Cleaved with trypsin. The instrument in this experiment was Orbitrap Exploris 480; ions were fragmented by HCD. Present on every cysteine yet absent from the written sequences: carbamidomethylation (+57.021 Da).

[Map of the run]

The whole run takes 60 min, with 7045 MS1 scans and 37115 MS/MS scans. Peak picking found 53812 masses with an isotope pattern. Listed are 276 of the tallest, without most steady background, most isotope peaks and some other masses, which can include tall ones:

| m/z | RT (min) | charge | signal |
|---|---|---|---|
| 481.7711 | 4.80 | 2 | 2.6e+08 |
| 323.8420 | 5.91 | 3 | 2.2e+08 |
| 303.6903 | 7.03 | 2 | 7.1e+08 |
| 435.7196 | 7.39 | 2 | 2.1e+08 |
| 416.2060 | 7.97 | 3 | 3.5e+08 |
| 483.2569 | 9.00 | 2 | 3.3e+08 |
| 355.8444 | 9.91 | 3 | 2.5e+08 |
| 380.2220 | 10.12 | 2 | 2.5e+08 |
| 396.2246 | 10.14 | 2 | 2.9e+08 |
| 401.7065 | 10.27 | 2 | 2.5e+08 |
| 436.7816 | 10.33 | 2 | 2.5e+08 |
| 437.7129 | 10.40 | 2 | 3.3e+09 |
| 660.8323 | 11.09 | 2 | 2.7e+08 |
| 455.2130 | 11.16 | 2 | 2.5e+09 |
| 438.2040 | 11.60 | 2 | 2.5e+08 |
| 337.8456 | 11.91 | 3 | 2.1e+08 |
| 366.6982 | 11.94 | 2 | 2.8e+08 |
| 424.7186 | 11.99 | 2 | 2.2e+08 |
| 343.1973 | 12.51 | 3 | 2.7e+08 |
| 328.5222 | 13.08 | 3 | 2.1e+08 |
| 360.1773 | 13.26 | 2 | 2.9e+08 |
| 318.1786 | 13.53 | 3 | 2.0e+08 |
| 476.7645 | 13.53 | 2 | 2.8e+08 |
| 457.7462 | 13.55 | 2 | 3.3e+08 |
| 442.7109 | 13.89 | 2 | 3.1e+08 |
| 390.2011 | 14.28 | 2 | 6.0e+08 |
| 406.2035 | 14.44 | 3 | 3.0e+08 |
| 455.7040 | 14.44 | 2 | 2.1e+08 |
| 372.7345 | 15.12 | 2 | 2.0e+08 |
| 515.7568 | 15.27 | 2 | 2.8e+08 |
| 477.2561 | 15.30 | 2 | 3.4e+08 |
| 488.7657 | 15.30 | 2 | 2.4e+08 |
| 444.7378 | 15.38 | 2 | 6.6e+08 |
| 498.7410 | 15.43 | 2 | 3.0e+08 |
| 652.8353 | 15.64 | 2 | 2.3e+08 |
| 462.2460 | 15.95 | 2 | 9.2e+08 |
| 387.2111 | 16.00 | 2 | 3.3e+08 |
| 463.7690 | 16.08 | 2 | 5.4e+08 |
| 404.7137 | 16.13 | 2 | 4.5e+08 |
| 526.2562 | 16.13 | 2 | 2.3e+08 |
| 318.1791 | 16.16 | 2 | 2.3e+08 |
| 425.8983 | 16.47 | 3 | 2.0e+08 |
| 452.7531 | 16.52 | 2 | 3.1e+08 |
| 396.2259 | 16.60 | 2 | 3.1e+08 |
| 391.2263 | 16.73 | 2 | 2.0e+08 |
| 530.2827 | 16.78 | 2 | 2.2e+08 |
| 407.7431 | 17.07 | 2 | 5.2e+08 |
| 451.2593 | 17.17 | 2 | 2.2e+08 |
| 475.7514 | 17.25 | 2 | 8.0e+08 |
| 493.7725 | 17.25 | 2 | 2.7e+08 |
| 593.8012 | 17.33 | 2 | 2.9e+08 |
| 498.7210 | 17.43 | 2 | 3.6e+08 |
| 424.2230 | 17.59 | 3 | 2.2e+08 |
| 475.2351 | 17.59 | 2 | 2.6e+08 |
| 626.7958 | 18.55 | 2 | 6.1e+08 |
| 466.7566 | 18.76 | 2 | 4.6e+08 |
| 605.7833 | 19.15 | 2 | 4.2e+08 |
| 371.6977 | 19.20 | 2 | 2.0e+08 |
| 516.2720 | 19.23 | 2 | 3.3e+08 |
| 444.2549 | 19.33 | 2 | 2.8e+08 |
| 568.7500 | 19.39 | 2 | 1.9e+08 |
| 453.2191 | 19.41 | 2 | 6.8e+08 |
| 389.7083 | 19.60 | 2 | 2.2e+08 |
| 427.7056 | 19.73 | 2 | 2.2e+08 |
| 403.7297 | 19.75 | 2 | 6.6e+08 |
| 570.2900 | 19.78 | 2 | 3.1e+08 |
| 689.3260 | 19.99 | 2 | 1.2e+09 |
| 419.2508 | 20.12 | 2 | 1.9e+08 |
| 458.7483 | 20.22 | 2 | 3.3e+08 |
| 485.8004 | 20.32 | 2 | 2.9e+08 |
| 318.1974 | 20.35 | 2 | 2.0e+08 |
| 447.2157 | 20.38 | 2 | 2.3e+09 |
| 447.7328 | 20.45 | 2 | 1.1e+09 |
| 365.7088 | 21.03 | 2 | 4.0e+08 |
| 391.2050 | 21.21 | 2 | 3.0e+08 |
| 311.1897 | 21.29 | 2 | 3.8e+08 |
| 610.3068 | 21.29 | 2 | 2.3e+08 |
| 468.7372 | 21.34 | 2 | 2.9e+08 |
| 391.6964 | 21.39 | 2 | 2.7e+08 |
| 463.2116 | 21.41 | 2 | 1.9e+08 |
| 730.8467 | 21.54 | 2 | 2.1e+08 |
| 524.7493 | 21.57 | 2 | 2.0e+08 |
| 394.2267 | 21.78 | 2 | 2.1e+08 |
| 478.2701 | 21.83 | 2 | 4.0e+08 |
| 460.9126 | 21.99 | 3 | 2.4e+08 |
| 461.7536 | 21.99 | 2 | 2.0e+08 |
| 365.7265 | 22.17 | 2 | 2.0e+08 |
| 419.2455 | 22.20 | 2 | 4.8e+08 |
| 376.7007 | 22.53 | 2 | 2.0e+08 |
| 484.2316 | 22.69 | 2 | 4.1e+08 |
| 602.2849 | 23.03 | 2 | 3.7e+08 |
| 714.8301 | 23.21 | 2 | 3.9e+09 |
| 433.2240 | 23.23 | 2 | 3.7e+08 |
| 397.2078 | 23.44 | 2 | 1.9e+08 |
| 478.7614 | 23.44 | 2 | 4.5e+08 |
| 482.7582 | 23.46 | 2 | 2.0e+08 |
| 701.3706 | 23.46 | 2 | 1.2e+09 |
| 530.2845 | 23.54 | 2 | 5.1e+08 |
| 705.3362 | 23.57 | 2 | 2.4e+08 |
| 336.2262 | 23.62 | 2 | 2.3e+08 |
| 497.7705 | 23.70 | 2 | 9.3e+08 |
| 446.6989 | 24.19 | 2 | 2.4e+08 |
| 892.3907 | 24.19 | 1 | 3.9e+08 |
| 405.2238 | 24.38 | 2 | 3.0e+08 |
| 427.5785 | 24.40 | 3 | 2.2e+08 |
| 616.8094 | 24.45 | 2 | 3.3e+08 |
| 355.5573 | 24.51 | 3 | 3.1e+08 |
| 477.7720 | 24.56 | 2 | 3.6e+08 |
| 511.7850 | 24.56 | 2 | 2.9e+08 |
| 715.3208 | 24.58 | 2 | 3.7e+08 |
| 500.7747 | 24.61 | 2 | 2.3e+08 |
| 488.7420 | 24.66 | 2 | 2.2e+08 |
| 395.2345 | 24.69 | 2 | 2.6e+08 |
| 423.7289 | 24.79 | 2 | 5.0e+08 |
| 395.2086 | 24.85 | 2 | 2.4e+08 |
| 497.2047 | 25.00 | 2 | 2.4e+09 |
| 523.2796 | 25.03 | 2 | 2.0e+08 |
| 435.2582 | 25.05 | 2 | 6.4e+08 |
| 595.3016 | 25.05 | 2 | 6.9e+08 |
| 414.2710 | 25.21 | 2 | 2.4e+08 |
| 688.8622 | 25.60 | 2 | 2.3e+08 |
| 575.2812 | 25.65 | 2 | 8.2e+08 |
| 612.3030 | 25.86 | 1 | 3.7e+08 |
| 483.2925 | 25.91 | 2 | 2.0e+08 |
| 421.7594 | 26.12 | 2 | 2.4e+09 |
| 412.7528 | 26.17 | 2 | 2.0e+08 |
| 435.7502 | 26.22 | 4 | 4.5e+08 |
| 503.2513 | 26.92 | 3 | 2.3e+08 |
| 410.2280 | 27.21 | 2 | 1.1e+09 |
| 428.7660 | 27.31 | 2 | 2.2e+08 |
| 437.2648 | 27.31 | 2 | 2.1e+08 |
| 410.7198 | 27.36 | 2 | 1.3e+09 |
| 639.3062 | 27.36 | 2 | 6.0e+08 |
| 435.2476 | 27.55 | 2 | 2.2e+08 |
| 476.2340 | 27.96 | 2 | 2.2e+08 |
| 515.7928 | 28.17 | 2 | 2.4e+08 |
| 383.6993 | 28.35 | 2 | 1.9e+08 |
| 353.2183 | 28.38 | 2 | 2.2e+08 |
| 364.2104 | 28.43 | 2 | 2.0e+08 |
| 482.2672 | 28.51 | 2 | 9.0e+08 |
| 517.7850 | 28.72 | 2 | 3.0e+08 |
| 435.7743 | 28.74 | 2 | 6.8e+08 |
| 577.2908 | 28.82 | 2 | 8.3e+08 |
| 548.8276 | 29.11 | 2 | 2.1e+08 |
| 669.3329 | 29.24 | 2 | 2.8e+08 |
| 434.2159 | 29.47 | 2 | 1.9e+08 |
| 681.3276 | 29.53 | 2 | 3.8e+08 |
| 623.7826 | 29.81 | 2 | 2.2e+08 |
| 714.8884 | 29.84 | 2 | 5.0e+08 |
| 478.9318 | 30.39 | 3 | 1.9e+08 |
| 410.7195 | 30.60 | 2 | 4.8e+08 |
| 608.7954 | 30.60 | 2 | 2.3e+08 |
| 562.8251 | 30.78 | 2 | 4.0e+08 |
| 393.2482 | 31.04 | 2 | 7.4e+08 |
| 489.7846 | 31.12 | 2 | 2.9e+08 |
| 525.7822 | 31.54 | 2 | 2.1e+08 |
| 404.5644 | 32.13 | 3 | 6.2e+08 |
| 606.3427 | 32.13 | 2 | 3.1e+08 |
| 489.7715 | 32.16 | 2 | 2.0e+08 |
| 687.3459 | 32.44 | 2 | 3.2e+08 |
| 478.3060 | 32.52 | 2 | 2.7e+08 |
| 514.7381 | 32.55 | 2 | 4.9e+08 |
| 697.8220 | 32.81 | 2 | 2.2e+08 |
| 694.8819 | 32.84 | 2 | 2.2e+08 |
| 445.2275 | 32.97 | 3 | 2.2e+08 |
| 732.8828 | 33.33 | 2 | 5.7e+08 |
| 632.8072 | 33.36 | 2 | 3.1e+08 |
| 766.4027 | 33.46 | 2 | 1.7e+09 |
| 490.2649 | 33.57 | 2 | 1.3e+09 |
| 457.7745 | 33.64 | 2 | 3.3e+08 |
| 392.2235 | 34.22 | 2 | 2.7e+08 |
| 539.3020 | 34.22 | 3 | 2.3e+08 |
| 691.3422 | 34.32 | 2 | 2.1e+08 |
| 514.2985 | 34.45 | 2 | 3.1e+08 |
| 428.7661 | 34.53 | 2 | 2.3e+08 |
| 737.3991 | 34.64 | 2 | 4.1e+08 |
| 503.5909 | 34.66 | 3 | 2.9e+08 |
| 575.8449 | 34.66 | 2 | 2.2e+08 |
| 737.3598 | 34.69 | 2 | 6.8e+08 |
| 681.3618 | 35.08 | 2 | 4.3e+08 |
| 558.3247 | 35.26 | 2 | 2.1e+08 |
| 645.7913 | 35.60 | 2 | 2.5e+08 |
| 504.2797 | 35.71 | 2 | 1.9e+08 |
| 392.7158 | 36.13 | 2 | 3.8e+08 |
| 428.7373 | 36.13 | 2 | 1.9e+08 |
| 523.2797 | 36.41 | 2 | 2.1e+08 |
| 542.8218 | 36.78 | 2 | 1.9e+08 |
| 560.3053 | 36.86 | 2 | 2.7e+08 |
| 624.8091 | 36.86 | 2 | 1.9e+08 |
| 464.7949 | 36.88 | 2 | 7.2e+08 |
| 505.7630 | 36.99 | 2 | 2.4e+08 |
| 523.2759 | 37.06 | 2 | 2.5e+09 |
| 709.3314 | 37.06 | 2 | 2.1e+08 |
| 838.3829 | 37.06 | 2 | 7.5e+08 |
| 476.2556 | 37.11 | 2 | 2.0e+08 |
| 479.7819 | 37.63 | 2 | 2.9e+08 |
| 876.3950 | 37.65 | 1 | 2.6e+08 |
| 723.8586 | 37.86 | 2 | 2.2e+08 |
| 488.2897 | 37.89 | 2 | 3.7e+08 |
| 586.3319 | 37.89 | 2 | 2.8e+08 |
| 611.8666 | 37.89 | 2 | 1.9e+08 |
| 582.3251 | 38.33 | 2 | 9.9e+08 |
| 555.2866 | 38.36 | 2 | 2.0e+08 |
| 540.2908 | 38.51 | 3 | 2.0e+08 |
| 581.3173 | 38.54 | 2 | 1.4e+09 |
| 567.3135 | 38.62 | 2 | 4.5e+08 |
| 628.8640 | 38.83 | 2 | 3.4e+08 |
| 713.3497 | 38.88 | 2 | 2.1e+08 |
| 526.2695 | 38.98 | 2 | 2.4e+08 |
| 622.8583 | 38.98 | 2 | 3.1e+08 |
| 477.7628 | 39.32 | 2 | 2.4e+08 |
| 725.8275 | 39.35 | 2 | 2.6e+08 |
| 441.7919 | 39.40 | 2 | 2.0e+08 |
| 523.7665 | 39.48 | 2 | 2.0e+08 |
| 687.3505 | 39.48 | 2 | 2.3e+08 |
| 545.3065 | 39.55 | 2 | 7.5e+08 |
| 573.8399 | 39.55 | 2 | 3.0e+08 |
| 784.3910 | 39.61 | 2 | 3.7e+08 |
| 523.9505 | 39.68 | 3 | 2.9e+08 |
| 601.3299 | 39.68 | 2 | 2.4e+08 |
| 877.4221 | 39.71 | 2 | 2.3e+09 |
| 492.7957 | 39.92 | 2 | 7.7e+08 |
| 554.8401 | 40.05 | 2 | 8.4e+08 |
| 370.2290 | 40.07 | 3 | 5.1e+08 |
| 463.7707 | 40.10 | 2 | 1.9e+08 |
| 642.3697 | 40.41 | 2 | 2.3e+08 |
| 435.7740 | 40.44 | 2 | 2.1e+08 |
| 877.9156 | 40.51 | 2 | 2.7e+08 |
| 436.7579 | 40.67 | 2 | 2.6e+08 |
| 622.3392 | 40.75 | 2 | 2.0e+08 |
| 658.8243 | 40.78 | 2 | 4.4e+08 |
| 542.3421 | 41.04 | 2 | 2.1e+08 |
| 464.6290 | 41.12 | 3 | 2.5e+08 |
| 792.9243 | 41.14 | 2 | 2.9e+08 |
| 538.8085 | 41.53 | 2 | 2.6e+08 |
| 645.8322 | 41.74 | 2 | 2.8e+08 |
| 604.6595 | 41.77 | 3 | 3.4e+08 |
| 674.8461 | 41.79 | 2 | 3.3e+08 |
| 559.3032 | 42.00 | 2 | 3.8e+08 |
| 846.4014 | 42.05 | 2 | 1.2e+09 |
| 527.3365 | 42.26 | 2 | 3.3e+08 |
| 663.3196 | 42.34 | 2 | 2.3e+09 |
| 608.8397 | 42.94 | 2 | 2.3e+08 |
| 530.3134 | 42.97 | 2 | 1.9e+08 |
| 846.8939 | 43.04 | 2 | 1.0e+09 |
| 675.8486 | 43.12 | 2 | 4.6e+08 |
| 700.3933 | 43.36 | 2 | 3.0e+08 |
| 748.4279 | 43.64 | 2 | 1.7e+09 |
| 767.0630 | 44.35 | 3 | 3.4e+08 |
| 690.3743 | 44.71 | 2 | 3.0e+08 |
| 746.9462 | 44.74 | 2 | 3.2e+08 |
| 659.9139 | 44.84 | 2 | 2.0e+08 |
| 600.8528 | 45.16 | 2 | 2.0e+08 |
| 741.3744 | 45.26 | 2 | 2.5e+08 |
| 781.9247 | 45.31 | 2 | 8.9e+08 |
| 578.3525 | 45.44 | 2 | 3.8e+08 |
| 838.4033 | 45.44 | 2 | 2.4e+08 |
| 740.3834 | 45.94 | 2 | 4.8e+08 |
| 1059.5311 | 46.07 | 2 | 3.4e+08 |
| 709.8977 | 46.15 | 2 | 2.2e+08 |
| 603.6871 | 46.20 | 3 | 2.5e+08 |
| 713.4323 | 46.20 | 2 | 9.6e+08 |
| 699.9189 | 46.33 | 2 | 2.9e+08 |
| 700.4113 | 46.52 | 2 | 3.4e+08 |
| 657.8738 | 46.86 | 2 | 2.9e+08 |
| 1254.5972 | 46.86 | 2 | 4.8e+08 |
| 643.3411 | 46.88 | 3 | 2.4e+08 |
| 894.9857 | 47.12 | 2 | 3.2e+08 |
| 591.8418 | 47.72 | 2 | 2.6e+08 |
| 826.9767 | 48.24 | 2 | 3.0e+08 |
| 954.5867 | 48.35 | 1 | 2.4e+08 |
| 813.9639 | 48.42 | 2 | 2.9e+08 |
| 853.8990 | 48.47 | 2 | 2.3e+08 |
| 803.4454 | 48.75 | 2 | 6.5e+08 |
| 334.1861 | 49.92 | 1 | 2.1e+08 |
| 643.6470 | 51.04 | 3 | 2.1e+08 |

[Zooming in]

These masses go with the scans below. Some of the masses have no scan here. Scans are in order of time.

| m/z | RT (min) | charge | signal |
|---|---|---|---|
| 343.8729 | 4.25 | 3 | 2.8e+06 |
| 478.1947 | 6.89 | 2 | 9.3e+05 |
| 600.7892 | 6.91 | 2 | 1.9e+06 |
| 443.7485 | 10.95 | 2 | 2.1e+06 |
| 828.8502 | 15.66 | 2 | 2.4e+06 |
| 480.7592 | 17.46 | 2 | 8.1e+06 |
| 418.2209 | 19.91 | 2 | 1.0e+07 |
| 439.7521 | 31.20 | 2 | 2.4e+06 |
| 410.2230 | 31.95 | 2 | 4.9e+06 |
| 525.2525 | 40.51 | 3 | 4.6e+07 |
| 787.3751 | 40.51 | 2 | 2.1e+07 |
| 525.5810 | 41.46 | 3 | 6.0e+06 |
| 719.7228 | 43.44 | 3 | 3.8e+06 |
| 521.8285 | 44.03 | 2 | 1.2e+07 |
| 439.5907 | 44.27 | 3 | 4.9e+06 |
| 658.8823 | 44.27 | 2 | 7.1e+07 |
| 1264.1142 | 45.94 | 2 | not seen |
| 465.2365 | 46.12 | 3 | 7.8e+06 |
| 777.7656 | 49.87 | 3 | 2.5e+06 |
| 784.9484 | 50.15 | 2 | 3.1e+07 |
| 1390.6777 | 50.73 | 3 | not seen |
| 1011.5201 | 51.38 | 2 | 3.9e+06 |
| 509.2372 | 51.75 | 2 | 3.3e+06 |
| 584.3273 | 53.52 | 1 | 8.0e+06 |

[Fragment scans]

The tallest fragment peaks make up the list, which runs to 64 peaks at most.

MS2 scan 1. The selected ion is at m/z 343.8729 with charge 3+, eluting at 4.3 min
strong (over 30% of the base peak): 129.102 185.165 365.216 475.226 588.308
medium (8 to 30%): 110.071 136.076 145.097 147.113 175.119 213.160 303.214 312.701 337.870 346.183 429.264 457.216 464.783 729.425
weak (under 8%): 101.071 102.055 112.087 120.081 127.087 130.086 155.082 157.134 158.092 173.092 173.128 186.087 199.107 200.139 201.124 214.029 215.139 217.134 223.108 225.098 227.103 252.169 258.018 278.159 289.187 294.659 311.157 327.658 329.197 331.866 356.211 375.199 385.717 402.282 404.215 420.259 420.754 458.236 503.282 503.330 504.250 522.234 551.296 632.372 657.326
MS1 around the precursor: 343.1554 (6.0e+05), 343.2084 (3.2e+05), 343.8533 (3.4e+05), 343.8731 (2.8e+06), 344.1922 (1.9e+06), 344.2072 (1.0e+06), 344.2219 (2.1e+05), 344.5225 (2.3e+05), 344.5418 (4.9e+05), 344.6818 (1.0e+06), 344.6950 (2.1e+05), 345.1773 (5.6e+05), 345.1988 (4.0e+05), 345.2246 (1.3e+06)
Assigned peaks: y1 +R = 175.119, y2 +K = 303.214, y3 +V = 402.282, y4 +T = 503.330, y4^2 = 252.169, y5 +E = 632.372, y6 +P = 729.425, y6^2 = 365.216, y7^2 +K = 429.264, y8^2 +A = 464.783, b2 +TA = 173.092, y1-NH3 = 158.092, y6-H2O^2 = 356.211, y7-H2O^2 = 420.259, y7-NH3^2 = 420.754, b2-H2O = 155.082, a2 = 145.097, precursor-H2O^3 = 337.870, immonium E = 102.055, immonium R-NH3 = 112.087
Call: TAKPETVKR
Confidence: 99%

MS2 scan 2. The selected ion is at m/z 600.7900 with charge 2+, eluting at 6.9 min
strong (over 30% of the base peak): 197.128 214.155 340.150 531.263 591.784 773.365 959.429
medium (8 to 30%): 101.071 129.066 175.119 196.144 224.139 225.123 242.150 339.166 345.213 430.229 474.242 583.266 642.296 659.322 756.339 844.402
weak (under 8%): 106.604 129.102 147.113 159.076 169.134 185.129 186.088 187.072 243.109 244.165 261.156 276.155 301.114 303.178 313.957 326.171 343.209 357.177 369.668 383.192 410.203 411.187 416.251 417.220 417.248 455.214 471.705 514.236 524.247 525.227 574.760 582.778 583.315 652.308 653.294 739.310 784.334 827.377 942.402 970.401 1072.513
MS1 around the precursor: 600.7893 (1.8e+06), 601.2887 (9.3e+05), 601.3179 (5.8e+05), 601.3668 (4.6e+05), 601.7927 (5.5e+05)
Assigned peaks: y1 +R = 175.119, y2 +Q = 303.178, y3 +N = 417.220, y4 +G = 474.242, y5 +G = 531.263, y6 +Q = 659.322, y7 +N = 773.365, y8 +A = 844.402, y9 +D = 959.429, y10 +I = 1072.513, b2 +QI = 242.150, b3 +D = 357.177, y5-NH3 = 514.236, y6-NH3 = 642.296, y7-NH3 = 756.339, y8-NH3 = 827.377, y9-NH3 = 942.402, y9-NH3^2 = 471.705, b2-H2O = 224.139, b2-NH3 = 225.123, b3-H2O = 339.166, b3-NH3 = 340.150, b4-H2O = 410.203, b4-NH3 = 411.187, b5-H2O = 524.247, b5-NH3 = 525.227, b6-H2O = 652.308, b6-NH3 = 653.294, a1 = 101.071, a2 = 214.155, precursor-H2O^2 = 591.784, int. DA-CO = 159.076, int. AN = 186.088, int. DA = 187.072, int. NQ = 243.109, int. DAN = 301.114
Call: QIDANQGGNQR
Confidence: 99%

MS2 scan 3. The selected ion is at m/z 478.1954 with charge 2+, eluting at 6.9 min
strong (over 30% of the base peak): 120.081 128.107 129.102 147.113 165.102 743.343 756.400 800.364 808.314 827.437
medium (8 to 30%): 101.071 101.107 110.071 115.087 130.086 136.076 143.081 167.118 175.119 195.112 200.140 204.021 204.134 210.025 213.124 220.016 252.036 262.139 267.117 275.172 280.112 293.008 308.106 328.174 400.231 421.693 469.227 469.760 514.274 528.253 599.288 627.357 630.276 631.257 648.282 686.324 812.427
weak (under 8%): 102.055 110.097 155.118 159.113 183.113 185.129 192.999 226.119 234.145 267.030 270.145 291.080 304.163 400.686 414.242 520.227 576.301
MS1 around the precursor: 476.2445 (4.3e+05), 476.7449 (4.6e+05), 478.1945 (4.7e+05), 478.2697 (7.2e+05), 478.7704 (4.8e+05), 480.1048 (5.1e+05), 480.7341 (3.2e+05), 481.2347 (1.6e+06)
Assigned peaks: y1 +K = 147.113, y2 +D = 262.139, y4 +EE = 520.227, y5 +Q = 648.282, y6 +C = 808.314, b2 +FC = 308.106, y1-H2O = 129.102, y1-NH3 = 130.086, y5-H2O = 630.276, y5-NH3 = 631.257, a2 = 280.112, immonium Q = 101.071, immonium K = 101.107, immonium E = 102.055, immonium F = 120.081
Call: FCQEEDK
Confidence: 99%
Probably co-isolated: KAELNPQR [z=2] - y1 = 175.119, b2 = 200.140, y3 = 400.231, y4 = 514.274, y5 = 627.357, y6 = 756.400, y7 = 827.437

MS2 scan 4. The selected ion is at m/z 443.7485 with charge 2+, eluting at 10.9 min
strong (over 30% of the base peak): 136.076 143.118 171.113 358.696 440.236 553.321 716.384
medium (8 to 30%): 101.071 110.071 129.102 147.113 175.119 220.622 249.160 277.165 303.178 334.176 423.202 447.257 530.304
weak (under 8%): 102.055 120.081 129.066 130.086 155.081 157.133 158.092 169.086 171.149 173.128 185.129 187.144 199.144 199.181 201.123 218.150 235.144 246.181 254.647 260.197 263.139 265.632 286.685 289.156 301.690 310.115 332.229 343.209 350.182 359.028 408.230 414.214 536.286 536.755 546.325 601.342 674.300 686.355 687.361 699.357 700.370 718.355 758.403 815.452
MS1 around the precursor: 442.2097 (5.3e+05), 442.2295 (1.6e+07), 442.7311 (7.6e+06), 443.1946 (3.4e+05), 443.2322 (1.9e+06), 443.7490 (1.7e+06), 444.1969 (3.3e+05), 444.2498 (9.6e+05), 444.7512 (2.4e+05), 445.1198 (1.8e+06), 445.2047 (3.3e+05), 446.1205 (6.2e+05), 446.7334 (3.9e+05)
Assigned peaks: y1 +R = 175.119, y2 +Q = 303.178, y3 +H = 440.236, y4 +L = 553.321, y4^2 = 277.165, y5 +Y = 716.384, y5^2 = 358.696, y6 +V = 815.452, y6^2 = 408.230, b2 +AV = 171.113, b3 +Y = 334.176, b4 +L = 447.257, y1-NH3 = 158.092, y5-NH3 = 699.357, y5-NH3^2 = 350.182, a2 = 143.118, int. VY-CO = 235.144, int. VY = 263.139, int. YLH = 414.214, immonium Q = 101.071, immonium H = 110.071, immonium Y = 136.076
Call: AVYLHQR
Confidence: 99%

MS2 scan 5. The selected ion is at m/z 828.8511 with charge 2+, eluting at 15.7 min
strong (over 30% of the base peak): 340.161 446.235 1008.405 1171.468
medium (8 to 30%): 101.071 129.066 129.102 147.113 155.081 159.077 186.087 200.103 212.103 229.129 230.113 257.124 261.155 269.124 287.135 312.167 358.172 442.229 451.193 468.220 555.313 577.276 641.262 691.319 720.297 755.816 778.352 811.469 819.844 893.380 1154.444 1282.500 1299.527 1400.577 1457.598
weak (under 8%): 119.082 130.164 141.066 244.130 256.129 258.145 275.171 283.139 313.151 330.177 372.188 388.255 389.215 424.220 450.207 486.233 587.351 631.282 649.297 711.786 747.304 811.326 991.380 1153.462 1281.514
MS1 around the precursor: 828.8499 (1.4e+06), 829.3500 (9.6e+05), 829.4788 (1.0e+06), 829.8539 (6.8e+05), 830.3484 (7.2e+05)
Assigned peaks: y1 +K = 147.113, y2 +N = 261.155, y3 +Q = 389.215, y4 +G = 446.235, y5 +M = 577.276, y6 +N = 691.319, y7 +S = 778.352, y8 +D = 893.380, y9 +D = 1008.405, y10 +Y = 1171.468, y11 +Q = 1299.527, y12 +T = 1400.577, y13 +G = 1457.598, b2 +GA = 129.066, b3 +A = 200.103, b4 +G = 257.124, b5 +T = 358.172, b6 +Q = 486.233, b7 +Y = 649.297, y1-H2O = 129.102, y2-NH3 = 244.130, y3-NH3 = 372.188, y9-NH3 = 991.380, y10-H2O = 1153.462, y10-NH3 = 1154.444, y11-H2O = 1281.514, y11-NH3 = 1282.500, y11-H2O^2 = 641.262, y13-H2O^2 = 720.297, y14-H2O^2 = 755.816, b5-H2O = 340.161, b6-H2O = 468.220, b7-H2O = 631.282, a2 = 101.071, a4 = 229.129, a5 = 330.177, precursor-H2O^2 = 819.844, int. GT-H2O = 141.066, int. GT = 159.077, int. GQ = 186.087, int. TQ-H2O = 212.103, int. TQ = 230.113, int. GTQ-H2O = 269.124, int. GTQ = 287.135
Call: GAAGTQYDDSNMGQNK
Confidence: 99%

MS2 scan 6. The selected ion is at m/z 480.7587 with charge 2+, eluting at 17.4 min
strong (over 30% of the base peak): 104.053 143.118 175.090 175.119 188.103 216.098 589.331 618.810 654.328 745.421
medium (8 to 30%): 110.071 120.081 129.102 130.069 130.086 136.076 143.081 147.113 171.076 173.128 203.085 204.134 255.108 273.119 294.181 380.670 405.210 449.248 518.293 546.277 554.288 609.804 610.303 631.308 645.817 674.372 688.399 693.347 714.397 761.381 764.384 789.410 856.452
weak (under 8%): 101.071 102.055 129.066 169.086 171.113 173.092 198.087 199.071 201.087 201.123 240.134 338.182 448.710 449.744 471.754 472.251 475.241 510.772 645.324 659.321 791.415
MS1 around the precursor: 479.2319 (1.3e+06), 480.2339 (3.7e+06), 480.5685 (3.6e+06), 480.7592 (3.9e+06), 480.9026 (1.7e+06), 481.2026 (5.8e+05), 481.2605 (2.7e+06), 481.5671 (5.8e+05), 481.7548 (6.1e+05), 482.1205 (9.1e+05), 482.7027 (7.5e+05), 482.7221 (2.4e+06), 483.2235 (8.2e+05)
Assigned peaks: y1 +R = 175.119, y3 +TE = 405.210, y4 +L = 518.293, y5 +A = 589.331, y6 +V = 688.399, y7 +G = 745.421, b2 +NT = 216.098, b3 +G = 273.119, b2-H2O = 198.087, b2-NH3 = 199.071, b3-H2O = 255.108, a2 = 188.103, precursor-H2O^2 = 471.754, precursor-NH3^2 = 472.251, immonium E = 102.055
Call: NTGVALTER
Confidence: 99%

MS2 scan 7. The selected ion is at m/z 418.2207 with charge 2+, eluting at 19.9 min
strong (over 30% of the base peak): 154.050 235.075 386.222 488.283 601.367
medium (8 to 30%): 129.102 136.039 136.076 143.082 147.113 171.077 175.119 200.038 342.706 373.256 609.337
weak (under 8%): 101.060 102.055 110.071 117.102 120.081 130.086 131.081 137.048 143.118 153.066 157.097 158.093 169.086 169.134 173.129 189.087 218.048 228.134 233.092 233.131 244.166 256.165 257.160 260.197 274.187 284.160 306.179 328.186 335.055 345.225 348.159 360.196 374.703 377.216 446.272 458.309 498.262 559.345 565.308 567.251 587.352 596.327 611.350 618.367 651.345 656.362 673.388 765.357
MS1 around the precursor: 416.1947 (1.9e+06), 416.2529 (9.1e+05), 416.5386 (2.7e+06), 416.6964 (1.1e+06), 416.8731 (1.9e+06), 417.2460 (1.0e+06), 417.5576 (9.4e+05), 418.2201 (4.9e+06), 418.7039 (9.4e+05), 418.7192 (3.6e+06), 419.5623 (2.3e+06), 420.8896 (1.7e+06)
Assigned peaks: y1 +R = 175.119, y2 +V = 274.187, y3 +V = 373.256, y4 +D = 488.283, y5 +L = 601.367, y6^2 +M(+15.99) = 374.703, b2 +SM(+15.99) = 235.075, b3 +L = 348.159, y1-NH3 = 158.093, y2-NH3 = 257.160, y6-CH4SO^2 = 342.706, b2-CH4SO = 171.077, b3-CH4SO = 284.160, precursor-CH4SO^2 = 386.222, int. LDV = 328.186
Call: SM(+15.99)LDVVR
Confidence: 99%

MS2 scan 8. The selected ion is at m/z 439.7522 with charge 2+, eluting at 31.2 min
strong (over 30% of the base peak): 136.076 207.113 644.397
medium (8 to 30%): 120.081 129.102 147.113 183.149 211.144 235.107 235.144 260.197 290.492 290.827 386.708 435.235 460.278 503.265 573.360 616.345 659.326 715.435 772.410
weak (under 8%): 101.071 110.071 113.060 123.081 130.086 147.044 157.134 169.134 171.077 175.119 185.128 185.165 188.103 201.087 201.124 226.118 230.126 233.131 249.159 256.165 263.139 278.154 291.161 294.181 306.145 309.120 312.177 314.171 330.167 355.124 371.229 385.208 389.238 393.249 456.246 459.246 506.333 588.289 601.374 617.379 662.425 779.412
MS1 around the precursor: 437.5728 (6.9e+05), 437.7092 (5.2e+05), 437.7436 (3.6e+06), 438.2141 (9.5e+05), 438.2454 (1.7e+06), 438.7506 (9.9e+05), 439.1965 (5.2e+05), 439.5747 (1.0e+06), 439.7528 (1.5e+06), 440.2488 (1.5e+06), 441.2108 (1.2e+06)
Assigned peaks: y1 +K = 147.113, y2 +L = 260.197, y3 +E = 389.238, y4 +A = 460.278, y5 +L = 573.360, y6 +A = 644.397, y7 +A = 715.435, b2 +YA = 235.107, b3 +A = 306.145, y1-H2O = 129.102, y1-NH3 = 130.086, y3-H2O = 371.229, a2 = 207.113, int. AL-CO = 157.134, int. AL = 185.128, int. AE = 201.087, int. AAL = 256.165, int. LAE = 314.171, int. ALAE = 385.208, immonium Y = 136.076
Call: YAALAELK
Confidence: 99%

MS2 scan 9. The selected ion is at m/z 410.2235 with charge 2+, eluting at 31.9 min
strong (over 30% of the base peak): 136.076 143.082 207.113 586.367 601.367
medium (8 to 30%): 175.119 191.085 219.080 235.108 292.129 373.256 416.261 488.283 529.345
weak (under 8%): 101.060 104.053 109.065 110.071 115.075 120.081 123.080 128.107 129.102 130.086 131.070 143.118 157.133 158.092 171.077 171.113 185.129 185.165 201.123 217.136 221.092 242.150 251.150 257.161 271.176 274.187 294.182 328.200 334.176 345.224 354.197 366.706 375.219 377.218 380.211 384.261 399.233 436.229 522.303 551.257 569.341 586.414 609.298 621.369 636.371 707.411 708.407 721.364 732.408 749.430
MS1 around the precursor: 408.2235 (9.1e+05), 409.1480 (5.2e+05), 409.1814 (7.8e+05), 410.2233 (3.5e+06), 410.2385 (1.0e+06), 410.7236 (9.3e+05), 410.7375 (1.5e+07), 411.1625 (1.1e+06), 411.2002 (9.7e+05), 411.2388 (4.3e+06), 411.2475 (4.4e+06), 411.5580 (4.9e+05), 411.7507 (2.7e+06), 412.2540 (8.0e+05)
Compared with scan 7, this peptide measures about 15.99 Da lighter. Recurring here: scan 7's y1, y2, y3, y4 and y5. Shifted by that mass, divided by the ion's charge: that scan's b2 to 219.080, y6^2 to 366.706.
Assigned peaks: y1 +R = 175.119, y2 +V = 274.187, y3 +V = 373.256, y4 +D = 488.283, y5 +L = 601.367, y6 +M = 732.408, y6^2 = 366.706, b2 +SM = 219.080, y1-NH3 = 158.092, y2-NH3 = 257.161, a2 = 191.085, immonium M = 104.053
Call: SMLDVVR
Confidence: 99%
Probably co-isolated: AYGLAGLR [z=2] - b2 = 235.108, b3 = 292.129, y3 = 345.224, y4 = 416.261, y5 = 529.345, y6 = 586.367, y7 = 749.430

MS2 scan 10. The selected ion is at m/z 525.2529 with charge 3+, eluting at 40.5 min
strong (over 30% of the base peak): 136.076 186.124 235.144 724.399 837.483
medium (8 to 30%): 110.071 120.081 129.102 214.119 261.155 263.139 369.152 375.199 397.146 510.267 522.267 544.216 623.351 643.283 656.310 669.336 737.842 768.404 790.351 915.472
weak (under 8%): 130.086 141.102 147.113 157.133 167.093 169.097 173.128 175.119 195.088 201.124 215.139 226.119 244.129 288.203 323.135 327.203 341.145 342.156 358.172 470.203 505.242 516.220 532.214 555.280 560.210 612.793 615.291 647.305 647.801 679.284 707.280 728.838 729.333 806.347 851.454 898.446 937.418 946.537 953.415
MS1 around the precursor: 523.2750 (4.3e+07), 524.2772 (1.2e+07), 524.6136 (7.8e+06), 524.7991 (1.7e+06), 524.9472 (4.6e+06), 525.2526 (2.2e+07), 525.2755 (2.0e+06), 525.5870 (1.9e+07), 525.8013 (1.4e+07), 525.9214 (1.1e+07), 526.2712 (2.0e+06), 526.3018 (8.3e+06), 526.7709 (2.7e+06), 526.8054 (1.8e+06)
Assigned peaks: y1 +K = 147.113, y2 +N = 261.155, y3 +N = 375.199, y4 +F = 522.267, y5 +F = 669.336, y6 +V = 768.404, y7 +F = 915.472, y9^2 +GH = 555.280, y10^2 +D = 612.793, y11^2 +S = 656.310, y12^2 +Y = 737.842, b2 +VY = 263.139, b7 = 806.347, y1-H2O = 129.102, y1-NH3 = 130.086, y2-NH3 = 244.129, y3-NH3 = 358.172, y4-NH3 = 505.242, y7-NH3 = 898.446, y11-H2O^2 = 647.305, y11-NH3^2 = 647.801, y12-H2O^2 = 728.838, y12-NH3^2 = 729.333, a2 = 235.144, int. GH-CO = 167.093, int. GH = 195.088, int. GHF = 342.156, int. SDGH = 397.146, immonium H = 110.071, immonium F = 120.081, immonium Y = 136.076
Call: VYSDGHFVFFNNK
Confidence: 99%

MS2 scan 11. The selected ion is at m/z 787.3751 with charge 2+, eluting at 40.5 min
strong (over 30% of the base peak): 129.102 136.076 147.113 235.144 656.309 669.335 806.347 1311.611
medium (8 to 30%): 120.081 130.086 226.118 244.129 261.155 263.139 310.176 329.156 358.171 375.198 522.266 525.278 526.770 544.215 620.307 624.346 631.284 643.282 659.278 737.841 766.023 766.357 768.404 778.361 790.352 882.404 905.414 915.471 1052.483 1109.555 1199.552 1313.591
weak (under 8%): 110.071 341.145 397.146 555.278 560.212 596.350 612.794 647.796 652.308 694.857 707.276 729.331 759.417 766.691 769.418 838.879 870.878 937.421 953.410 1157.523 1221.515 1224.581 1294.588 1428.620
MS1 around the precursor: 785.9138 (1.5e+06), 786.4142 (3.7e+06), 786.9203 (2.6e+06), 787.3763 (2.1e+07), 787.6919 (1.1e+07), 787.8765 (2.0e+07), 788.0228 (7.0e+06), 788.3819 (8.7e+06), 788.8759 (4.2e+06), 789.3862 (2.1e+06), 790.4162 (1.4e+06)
The same neutral mass as scan 10, at another charge and at about the same time. Recurring here: that scan's y4, y5, y6, y7, y9^2, y10^2, y11^2 and y12^2.
Assigned peaks: y1 +K = 147.113, y2 +N = 261.155, y3 +N = 375.198, y4 +F = 522.266, y5 +F = 669.335, y6 +V = 768.404, y7 +F = 915.471, y8^2 +H = 526.770, y9 +G = 1109.555, y9^2 = 555.278, y10 +D = 1224.581, y10^2 = 612.794, y11 +S = 1311.611, y11^2 = 656.309, y12^2 +Y = 737.841, b2 +VY = 263.139, b6 = 659.278, b7 +F = 806.347, b8 +V = 905.414, b9 +F = 1052.483, b10 +F = 1199.552, b11 +N = 1313.591, y1-H2O = 129.102, y1-NH3 = 130.086, y2-NH3 = 244.129, y3-NH3 = 358.171, y5-NH3 = 652.308, y11-NH3 = 1294.588, y11-NH3^2 = 647.796, y12-NH3^2 = 729.331, a2 = 235.144, a6 = 631.284, int. SDGH = 397.146, immonium H = 110.071, immonium F = 120.081, immonium Y = 136.076
Call: VYSDGHFVFFNNK
Confidence: 99%
Probably co-isolated: DGRPVVYM(+15.99)GDDEKFDYFYK [z=3] - y2 = 310.176, b3 = 329.156, b5 = 525.278, y4 = 620.307, b6 = 624.346, y6 = 882.404, b11 = 1221.515

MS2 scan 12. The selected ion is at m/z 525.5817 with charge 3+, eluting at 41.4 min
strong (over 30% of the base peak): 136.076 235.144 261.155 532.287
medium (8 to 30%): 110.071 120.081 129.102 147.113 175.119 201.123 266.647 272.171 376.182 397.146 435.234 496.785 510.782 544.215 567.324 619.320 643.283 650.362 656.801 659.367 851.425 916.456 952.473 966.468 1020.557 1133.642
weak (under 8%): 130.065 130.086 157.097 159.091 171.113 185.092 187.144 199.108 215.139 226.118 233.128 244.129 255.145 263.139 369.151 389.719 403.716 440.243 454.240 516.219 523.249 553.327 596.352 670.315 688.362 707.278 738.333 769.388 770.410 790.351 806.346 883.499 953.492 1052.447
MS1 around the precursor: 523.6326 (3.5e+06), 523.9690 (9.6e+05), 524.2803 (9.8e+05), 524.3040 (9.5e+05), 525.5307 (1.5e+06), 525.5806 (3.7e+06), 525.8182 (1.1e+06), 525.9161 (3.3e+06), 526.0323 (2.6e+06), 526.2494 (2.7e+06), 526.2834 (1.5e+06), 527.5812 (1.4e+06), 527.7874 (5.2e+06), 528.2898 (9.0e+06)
Against scan 10, the neutral mass is about 0.99 Da heavier. The peaks in common include scan 10's b2, b7, y1 and y2. Moved by the same mass: scan 10's y3 to 376.182, y4 to 523.249, y5 to 670.315, y6 to 769.388, y7 to 916.456.
Assigned peaks: y1 +K = 147.113, y2 +N = 261.155, y3 +N(+0.98) = 376.182, y4 +F = 523.249, y5 +F = 670.315, y6 +V = 769.388, y7 +F = 916.456, y11^2 = 656.801, y12^2 +Y = 738.333, b2 +VY = 263.139, b7 = 806.346, y1-H2O = 129.102, y1-NH3 = 130.086, y2-NH3 = 244.129, a2 = 235.144, int. SDGH = 397.146, immonium H = 110.071, immonium F = 120.081, immonium Y = 136.076
Call: VYSDGHFVFFN(+0.98)NK
Confidence: 98%

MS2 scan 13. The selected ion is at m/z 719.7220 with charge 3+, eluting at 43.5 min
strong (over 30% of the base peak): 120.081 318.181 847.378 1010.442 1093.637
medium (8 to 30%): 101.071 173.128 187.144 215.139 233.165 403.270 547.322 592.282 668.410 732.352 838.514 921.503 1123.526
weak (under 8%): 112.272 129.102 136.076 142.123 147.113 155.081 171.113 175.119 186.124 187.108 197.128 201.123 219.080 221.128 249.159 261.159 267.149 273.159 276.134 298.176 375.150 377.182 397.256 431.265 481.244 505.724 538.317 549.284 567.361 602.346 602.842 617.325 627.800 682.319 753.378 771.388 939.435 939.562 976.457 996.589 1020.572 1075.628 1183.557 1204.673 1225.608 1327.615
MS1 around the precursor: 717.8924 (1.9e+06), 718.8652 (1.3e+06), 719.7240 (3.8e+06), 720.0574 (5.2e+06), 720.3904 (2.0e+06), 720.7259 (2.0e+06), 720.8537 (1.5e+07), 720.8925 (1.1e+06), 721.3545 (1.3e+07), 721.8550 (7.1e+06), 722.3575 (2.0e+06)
Assigned peaks: y1 +K = 147.113, y3 +HL = 397.256, y5 +GI = 567.361, y6 +T = 668.410, y8 +GI = 838.514, y9 +T = 939.562, y10 +G = 996.589, y11 +P = 1093.637, y11^2 = 547.322, b2 +LT = 215.139, y1-H2O = 129.102, y11-H2O = 1075.628, y11-H2O^2 = 538.317, y12-NH3 = 1204.673, y12-H2O^2 = 602.346, y12-NH3^2 = 602.842, b2-H2O = 197.128, b3-H2O = 298.176, b8-H2O = 771.388, a2 = 187.144, int. TSAD = 375.150, int. TFQ = 377.182, immonium Q = 101.071, immonium F = 120.081
Call: LTTSADVTFQPGTGITGIHLK
Confidence: 99%

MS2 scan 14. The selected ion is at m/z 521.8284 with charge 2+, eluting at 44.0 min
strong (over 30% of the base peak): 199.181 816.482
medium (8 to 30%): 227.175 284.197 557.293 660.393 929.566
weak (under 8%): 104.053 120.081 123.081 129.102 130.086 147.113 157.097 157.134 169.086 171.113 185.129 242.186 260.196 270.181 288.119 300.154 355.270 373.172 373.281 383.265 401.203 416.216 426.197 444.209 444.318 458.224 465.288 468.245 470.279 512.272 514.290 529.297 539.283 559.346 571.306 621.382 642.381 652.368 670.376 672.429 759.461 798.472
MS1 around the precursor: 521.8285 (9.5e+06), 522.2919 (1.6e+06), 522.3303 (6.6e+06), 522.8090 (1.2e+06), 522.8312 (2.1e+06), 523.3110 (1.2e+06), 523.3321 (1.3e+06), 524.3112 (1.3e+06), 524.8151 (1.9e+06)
Assigned peaks: y1 +K = 147.113, y2 +L = 260.196, y3 +L = 373.281, y4 +A = 444.318, y5 +D = 559.346, y6 +T = 660.393, y7 +V = 759.461, y8 +G = 816.482, y9 +L = 929.566, y9^2 = 465.288, b2 +LL = 227.175, b3 +G = 284.197, b4 +V = 383.265, b7 +TDA = 670.376, y1-H2O = 129.102, y1-NH3 = 130.086, y2-H2O = 242.186, y3-H2O = 355.270, y6-H2O = 642.381, y8-H2O = 798.472, b7-H2O = 652.368, a2 = 199.181, int. GV = 157.097, int. AL-CO = 157.134, int. LG = 171.113, int. AL = 185.129, int. LGV = 270.181, int. TDA = 288.119, int. DAL = 300.154, int. GVTD = 373.172, int. TDAL = 401.203
Call: LLGVTDALLK
Confidence: 99%

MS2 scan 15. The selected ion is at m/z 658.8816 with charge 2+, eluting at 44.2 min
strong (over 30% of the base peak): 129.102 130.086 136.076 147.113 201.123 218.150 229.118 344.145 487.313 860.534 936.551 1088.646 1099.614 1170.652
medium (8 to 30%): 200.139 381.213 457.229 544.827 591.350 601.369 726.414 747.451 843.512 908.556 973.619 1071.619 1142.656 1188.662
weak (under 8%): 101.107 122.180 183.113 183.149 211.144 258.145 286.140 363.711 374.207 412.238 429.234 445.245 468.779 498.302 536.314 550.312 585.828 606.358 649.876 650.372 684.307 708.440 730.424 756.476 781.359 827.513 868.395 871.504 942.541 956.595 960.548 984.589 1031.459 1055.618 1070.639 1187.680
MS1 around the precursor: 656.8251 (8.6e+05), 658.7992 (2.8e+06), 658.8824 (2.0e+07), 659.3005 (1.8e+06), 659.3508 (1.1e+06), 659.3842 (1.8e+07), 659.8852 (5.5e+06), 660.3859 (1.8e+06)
Assigned peaks: y1 +K = 147.113, y2 +A = 218.150, y3 +Y = 381.213, y5 +PI = 591.350, y6 +R = 747.451, y7 +L = 860.534, y8 +L = 973.619, y8^2 = 487.313, y9 +D = 1088.646, y9^2 = 544.827, y10^2 +L = 601.369, b2 +DL = 229.118, b3 +D = 344.145, b4 +L = 457.229, b6 +LR = 726.414, b6^2 = 363.711, b7^2 +P = 412.238, b8 +I = 936.551, b8^2 = 468.779, b9 +Y = 1099.614, b9^2 = 550.312, b10 +A = 1170.652, b10^2 = 585.828, y1-H2O = 129.102, y1-NH3 = 130.086, y2-H2O = 200.139, y6-NH3 = 730.424, y7-NH3 = 843.512, y8-NH3 = 956.595, y9-H2O = 1070.639, y9-NH3 = 1071.619, y9-NH3^2 = 536.314, a2 = 201.123, a4 = 429.234, a8 = 908.556, a10 = 1142.656, precursor-H2O^2 = 649.876, precursor-NH3^2 = 650.372, int. PI-CO = 183.149, int. PI = 211.144, int. PIY = 374.207, int. PIYA = 445.245, int. DLLR = 498.302, immonium K = 101.107, immonium Y = 136.076
Call: DLDLLRPIYAK
Confidence: 99%

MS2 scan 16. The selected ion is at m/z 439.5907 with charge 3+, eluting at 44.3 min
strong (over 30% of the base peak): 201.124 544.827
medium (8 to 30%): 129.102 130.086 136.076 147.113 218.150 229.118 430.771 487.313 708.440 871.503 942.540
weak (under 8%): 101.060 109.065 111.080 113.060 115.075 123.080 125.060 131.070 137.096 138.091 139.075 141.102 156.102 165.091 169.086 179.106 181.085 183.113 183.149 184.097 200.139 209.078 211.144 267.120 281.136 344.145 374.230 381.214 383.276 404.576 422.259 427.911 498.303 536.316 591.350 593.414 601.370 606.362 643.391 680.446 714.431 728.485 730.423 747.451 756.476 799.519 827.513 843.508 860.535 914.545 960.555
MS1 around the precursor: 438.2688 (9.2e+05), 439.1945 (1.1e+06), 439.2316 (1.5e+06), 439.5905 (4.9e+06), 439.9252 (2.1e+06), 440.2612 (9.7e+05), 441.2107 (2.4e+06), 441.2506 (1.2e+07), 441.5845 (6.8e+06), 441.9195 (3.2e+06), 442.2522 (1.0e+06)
Same neutral mass as scan 15, at another charge and at about the same time. Recurring here: that scan's y2, y3, y5, y6, y7, y8^2, y9^2 and y10^2.
Assigned peaks: y1 +K = 147.113, y2 +A = 218.150, y3 +Y = 381.214, y5 +PI = 591.350, y6 +R = 747.451, y6^2 = 374.230, y7 +L = 860.535, y7^2 = 430.771, y8^2 +L = 487.313, y9^2 +D = 544.827, y10^2 +L = 601.370, b2 +DL = 229.118, b3 +D = 344.145, y1-H2O = 129.102, y1-NH3 = 130.086, y2-H2O = 200.139, y6-NH3 = 730.423, y7-NH3 = 843.508, y7-NH3^2 = 422.259, y9-NH3^2 = 536.316, a2 = 201.124, int. PI-CO = 183.149, int. PI = 211.144, int. LLR = 383.276, int. DLLR = 498.303, immonium Y = 136.076
Call: DLDLLRPIYAK
Confidence: 99%

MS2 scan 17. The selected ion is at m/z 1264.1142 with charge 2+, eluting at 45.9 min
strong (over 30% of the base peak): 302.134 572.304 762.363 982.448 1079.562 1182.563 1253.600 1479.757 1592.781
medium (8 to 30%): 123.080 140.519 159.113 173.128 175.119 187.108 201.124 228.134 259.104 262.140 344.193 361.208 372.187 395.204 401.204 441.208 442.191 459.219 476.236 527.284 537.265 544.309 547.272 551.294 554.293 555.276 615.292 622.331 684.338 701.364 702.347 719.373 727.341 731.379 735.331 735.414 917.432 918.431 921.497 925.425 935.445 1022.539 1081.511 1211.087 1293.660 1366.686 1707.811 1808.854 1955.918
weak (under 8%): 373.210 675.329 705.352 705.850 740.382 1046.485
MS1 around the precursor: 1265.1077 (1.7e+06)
Assigned peaks: y2 +DK = 262.140, y3 +V = 361.208, y4 +D = 476.236, y5 +A = 547.272, y6 +Q = 675.329, y7 +S = 762.363, y8 +Y = 925.425, y9 +G = 982.448, y10 +V = 1081.511, y11 +T = 1182.563, y12 +A = 1253.600, y13 +I = 1366.686, y15 +PE = 1592.781, y16 +D = 1707.811, y17 +T = 1808.854, y18 +F = 1955.918, b2 +TV = 201.124, b5 +SGN = 459.219, b6 +I = 572.304, b7 +F = 719.373, b9 +TD = 935.445, b5-H2O = 441.208, b5-NH3 = 442.191, b6-H2O = 554.293, b6-NH3 = 555.276, b7-H2O = 701.364, b7-NH3 = 702.347, b9-H2O = 917.432, a2 = 173.128, a6 = 544.309, int. VS-CO = 159.113, int. VS = 187.108, int. NI = 228.134, int. SGN = 259.104, int. SGNI = 372.187
Call: TVSGNIFTDPEIATVGYSQADVDK
Confidence: 99%

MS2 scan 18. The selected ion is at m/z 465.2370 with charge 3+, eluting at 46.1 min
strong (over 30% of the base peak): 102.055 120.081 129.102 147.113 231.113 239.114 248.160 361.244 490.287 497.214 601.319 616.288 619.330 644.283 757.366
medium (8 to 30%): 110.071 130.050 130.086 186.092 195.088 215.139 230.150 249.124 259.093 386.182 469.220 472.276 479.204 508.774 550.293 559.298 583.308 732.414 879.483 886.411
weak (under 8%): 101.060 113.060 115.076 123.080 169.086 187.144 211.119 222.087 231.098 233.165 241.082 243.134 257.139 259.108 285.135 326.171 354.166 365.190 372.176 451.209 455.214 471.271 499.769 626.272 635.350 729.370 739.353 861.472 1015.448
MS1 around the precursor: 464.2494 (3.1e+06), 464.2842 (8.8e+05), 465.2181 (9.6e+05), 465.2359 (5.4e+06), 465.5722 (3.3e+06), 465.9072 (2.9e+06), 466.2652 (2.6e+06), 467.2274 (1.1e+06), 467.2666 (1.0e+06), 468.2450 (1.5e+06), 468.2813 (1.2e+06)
Assigned peaks: y1 +K = 147.113, y2 +T = 248.160, y3 +L = 361.244, y4 +E = 490.287, y5 +E = 619.330, y6 +L = 732.414, y7 +F = 879.483, y8^2 +H = 508.774, y9^2 +T = 559.298, y1-H2O = 129.102, y1-NH3 = 130.086, y2-H2O = 230.150, y4-H2O = 472.276, y5-H2O = 601.319, y7-H2O = 861.472, y8-H2O^2 = 499.769, y9-H2O^2 = 550.293, b2-H2O = 259.108, b4-H2O = 497.214, b5-H2O = 644.283, b6-H2O = 757.366, b7-H2O = 886.411, b8-H2O = 1015.448, a1 = 102.055, a2 = 249.124, int. LT-CO = 187.144, int. TH-CO = 211.119, int. LT = 215.139, int. EE-CO = 231.098, int. TH = 239.114, int. EE-H2O = 241.082, int. LE = 243.134, int. HF-CO = 257.139, int. EE = 259.093, int. HF = 285.135, int. LEE-H2O = 354.166, int. LEE = 372.176, int. FTH = 386.182, immonium H = 110.071, immonium F = 120.081
Call: EFTHFLEELTK
Confidence: 99%

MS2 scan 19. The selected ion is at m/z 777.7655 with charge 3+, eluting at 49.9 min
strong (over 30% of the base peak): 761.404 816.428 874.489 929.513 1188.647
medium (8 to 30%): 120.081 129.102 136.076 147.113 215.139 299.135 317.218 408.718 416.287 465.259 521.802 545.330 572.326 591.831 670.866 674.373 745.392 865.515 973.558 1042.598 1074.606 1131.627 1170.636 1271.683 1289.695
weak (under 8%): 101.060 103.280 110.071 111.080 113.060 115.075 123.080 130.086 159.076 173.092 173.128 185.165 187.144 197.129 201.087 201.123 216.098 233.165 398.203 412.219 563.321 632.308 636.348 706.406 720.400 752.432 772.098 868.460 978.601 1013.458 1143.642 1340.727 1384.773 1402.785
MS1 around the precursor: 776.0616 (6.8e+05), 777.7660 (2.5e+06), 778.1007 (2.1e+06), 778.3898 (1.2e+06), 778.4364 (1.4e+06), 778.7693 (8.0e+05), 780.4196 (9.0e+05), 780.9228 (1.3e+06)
Assigned peaks: y1 +K = 147.113, y3 +GL = 317.218, y4 +V = 416.287, y5 +E = 545.330, y6 +E = 674.373, y7 +S = 761.404, y8 +I = 874.489, y9 +V = 973.558, y10 +T = 1074.606, y11 +G = 1131.627, y12 +G = 1188.647, y13 +T = 1289.695, y14 +L = 1402.785, b6 = 632.308, b7 +I = 745.392, b8 +A = 816.428, b8^2 = 408.718, b9 +I = 929.513, b9^2 = 465.259, b10 +L = 1042.598, b10^2 = 521.802, b11 +T = 1143.642, b11^2 = 572.326, y1-H2O = 129.102, y1-NH3 = 130.086, y12-H2O = 1170.636, y13-H2O = 1271.683, y13-H2O^2 = 636.348, y14-H2O = 1384.773, b8-CH4SO = 752.432, b9-CH4SO = 865.515, b10-CH4SO = 978.601, b11-H2O^2 = 563.321, b12-H2O^2 = 591.831, b14-H2O = 1340.727, b14-H2O^2 = 670.866, b15-H2O^2 = 720.400, precursor-NH3^3 = 772.098, int. TG = 159.076, int. TV-CO = 173.128, int. LT-CO = 187.144, int. LT-H2O = 197.129, int. TV = 201.123, int. LT = 215.139, int. TGG = 216.098
Call: KAM(+15.99)LGDIAILTGGTVISEEVGLK
Confidence: 99%

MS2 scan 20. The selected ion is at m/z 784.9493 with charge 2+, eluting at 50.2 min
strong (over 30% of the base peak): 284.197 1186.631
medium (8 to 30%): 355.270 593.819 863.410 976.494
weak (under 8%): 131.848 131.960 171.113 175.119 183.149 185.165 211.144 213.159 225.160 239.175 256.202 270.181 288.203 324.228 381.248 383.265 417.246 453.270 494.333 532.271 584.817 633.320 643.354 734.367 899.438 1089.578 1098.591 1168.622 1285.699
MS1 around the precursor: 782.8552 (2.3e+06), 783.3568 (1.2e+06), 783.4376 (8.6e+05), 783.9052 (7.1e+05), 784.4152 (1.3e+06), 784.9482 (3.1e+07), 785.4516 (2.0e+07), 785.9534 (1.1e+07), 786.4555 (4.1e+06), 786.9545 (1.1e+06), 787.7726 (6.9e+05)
Assigned peaks: y1 +R = 175.119, y2 +L = 288.203, y3 +E = 417.246, y4 +D = 532.271, y5 +T = 633.320, y6 +T = 734.367, y7 +E = 863.410, y8 +L = 976.494, y9 +L = 1089.578, y10 +P = 1186.631, y10^2 = 593.819, y11 +V = 1285.699, y11^2 = 643.354, b2 +IG = 171.113, b3 +I = 284.197, b4 +V = 383.265, y10-H2O = 1168.622, y10-H2O^2 = 584.817, a3 = 256.202, a4 = 355.270, int. PL-CO = 183.149, int. IV-CO = 185.165, int. PL = 211.144, int. IV = 213.159, int. GIV = 270.181, int. PLL = 324.228, int. PLLE = 453.270
Call: IGIVPLLETTDELR
Confidence: 99%

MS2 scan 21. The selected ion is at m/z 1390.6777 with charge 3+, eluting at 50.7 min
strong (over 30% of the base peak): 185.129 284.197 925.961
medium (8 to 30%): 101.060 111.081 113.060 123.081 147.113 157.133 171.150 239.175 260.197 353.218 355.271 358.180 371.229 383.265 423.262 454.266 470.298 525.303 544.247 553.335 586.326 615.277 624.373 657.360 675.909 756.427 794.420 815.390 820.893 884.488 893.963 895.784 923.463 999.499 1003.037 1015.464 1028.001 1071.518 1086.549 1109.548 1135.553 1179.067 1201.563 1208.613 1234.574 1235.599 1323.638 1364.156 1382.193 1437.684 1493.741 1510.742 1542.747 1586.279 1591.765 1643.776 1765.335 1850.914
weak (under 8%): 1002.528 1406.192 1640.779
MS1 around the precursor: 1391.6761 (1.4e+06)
Assigned peaks: y1 +K = 147.113, y2 +L = 260.197, y3 +Y = 423.262, y4 +Y = 586.326, y5 +A = 657.360, y6 +H = 794.420, y7 +E = 923.463, y8 +W = 1109.548, y9 +V = 1208.613, y10 +D = 1323.638, y12 +GL = 1493.741, y13 +M(+15.99) = 1640.779, y13^2 = 820.893, y15 +PI = 1850.914, y15^2 = 925.961, y17^2 +GF = 1028.001, y18^2 +S = 1071.518, y20^2 +GA = 1135.553, y21^2 +S = 1179.067, y22^2 +I = 1235.599, y25^2 +GEA = 1364.156, y26^2 +M(+15.99) = 1437.684, y28^2 +PL = 1542.747, y30^2 +DS = 1643.776, b2 +LA = 185.129, b3 +V = 284.197, b4 +V = 383.265, b5 +S = 470.298, b8 +TAN = 756.427, b9 +Q = 884.488, b11 +DS = 1086.549, y15-CH4SO^2 = 893.963, y28-CH4SO^2 = 1510.742, b6-H2O = 553.335, b7-H2O = 624.373, a2 = 157.133, a4 = 355.271, int. PLM(+15.99) = 358.180, int. PLM(+15.99)GE = 544.247, int. PLM(+15.99)GEA = 615.277
Call: LAVVSTANQDSPLM(+15.99)GEAISGASGFPIM(+15.99)GLDVWEHAYYLK
Confidence: 99%

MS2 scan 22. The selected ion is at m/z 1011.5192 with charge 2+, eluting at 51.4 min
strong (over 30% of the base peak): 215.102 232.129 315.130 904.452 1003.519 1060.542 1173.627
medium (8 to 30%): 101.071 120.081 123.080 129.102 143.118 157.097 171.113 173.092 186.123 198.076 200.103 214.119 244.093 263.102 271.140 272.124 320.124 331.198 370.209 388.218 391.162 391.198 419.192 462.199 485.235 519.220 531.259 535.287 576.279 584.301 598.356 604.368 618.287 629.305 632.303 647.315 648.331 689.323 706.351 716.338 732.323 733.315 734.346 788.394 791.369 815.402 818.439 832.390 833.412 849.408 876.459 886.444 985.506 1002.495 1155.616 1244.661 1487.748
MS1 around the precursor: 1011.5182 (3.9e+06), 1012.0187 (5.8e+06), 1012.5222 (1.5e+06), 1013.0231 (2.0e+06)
Assigned peaks: y2 +NV = 232.129, y3 +V = 331.198, y4 +G = 388.218, y5 +F = 535.287, y8 +AQD = 849.408, b2 +AV = 171.113, b6 = 576.279, b7 +A = 647.315, b8 +S = 734.346, b9 +G = 791.369, b10 +L = 904.452, b11 +V = 1003.519, b12 +G = 1060.542, b13 +I = 1173.627, b14 +A = 1244.661, b16 +QD = 1487.748, y2-H2O = 214.119, y2-NH3 = 215.102, y4-H2O = 370.209, y6-H2O = 632.303, y8-NH3 = 832.390, b7-H2O = 629.305, b8-H2O = 716.338, b10-H2O = 886.444, b11-H2O = 985.506, b13-H2O = 1155.616, a2 = 143.118, a8 = 706.351, a10 = 876.459, int. VG-CO = 129.102, int. VG = 157.097, int. AQ = 200.103, int. QD = 244.093, int. DF = 263.102, int. GVN = 271.140, int. AQD = 315.130, int. DFG = 320.124, int. QDF = 391.162, int. DFGV = 419.192, int. AQDF = 462.199, immonium Q = 101.071, immonium F = 120.081
Call: AVGQGYASGLVGIAQDFGVNV
Confidence: 99%

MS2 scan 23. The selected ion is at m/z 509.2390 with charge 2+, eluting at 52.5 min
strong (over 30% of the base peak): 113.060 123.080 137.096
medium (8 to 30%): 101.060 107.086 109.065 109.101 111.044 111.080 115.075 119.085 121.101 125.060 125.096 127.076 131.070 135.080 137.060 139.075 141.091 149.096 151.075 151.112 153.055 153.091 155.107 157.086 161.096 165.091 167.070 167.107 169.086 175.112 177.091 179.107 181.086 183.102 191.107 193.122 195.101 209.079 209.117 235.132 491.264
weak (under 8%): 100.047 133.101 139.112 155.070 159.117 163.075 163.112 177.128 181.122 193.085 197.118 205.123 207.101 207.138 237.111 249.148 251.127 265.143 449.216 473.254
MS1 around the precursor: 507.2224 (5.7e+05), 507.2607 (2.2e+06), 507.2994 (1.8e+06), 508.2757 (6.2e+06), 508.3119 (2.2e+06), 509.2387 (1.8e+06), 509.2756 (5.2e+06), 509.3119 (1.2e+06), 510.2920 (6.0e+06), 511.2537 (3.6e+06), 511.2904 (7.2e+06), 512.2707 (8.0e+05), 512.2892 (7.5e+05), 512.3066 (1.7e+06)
Assigned peaks: none
Call: not identified

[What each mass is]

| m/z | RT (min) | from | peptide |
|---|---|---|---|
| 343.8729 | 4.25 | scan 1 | TAKPETVKR |
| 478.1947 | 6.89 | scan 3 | FCQEEDK |
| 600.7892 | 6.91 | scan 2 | QIDANQGGNQR |
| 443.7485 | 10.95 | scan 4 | AVYLHQR |
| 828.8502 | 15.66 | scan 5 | GAAGTQYDDSNMGQNK |
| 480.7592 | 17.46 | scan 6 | NTGVALTER |
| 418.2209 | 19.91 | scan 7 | SM(+15.99)LDVVR |
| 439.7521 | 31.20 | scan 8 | YAALAELK |
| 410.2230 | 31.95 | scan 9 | SMLDVVR |
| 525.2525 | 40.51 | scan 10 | VYSDGHFVFFNNK |
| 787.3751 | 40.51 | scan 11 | VYSDGHFVFFNNK |
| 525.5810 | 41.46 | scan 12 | VYSDGHFVFFN(+0.98)NK |
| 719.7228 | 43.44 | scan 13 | LTTSADVTFQPGTGITGIHLK |
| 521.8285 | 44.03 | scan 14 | LLGVTDALLK |
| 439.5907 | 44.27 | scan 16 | DLDLLRPIYAK |
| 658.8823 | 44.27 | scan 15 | DLDLLRPIYAK |
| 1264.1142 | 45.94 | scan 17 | TVSGNIFTDPEIATVGYSQADVDK |
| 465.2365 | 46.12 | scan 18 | EFTHFLEELTK |
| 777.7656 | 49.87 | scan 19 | KAM(+15.99)LGDIAILTGGTVISEEVGLK |
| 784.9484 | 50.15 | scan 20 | IGIVPLLETTDELR |
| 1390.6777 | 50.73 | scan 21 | LAVVSTANQDSPLM(+15.99)GEAISGASGFPIM(+15.99)GLDVWEHAYYLK |
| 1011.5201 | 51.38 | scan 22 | AVGQGYASGLVGIAQDFGVNV |
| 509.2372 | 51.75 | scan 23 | not assigned |
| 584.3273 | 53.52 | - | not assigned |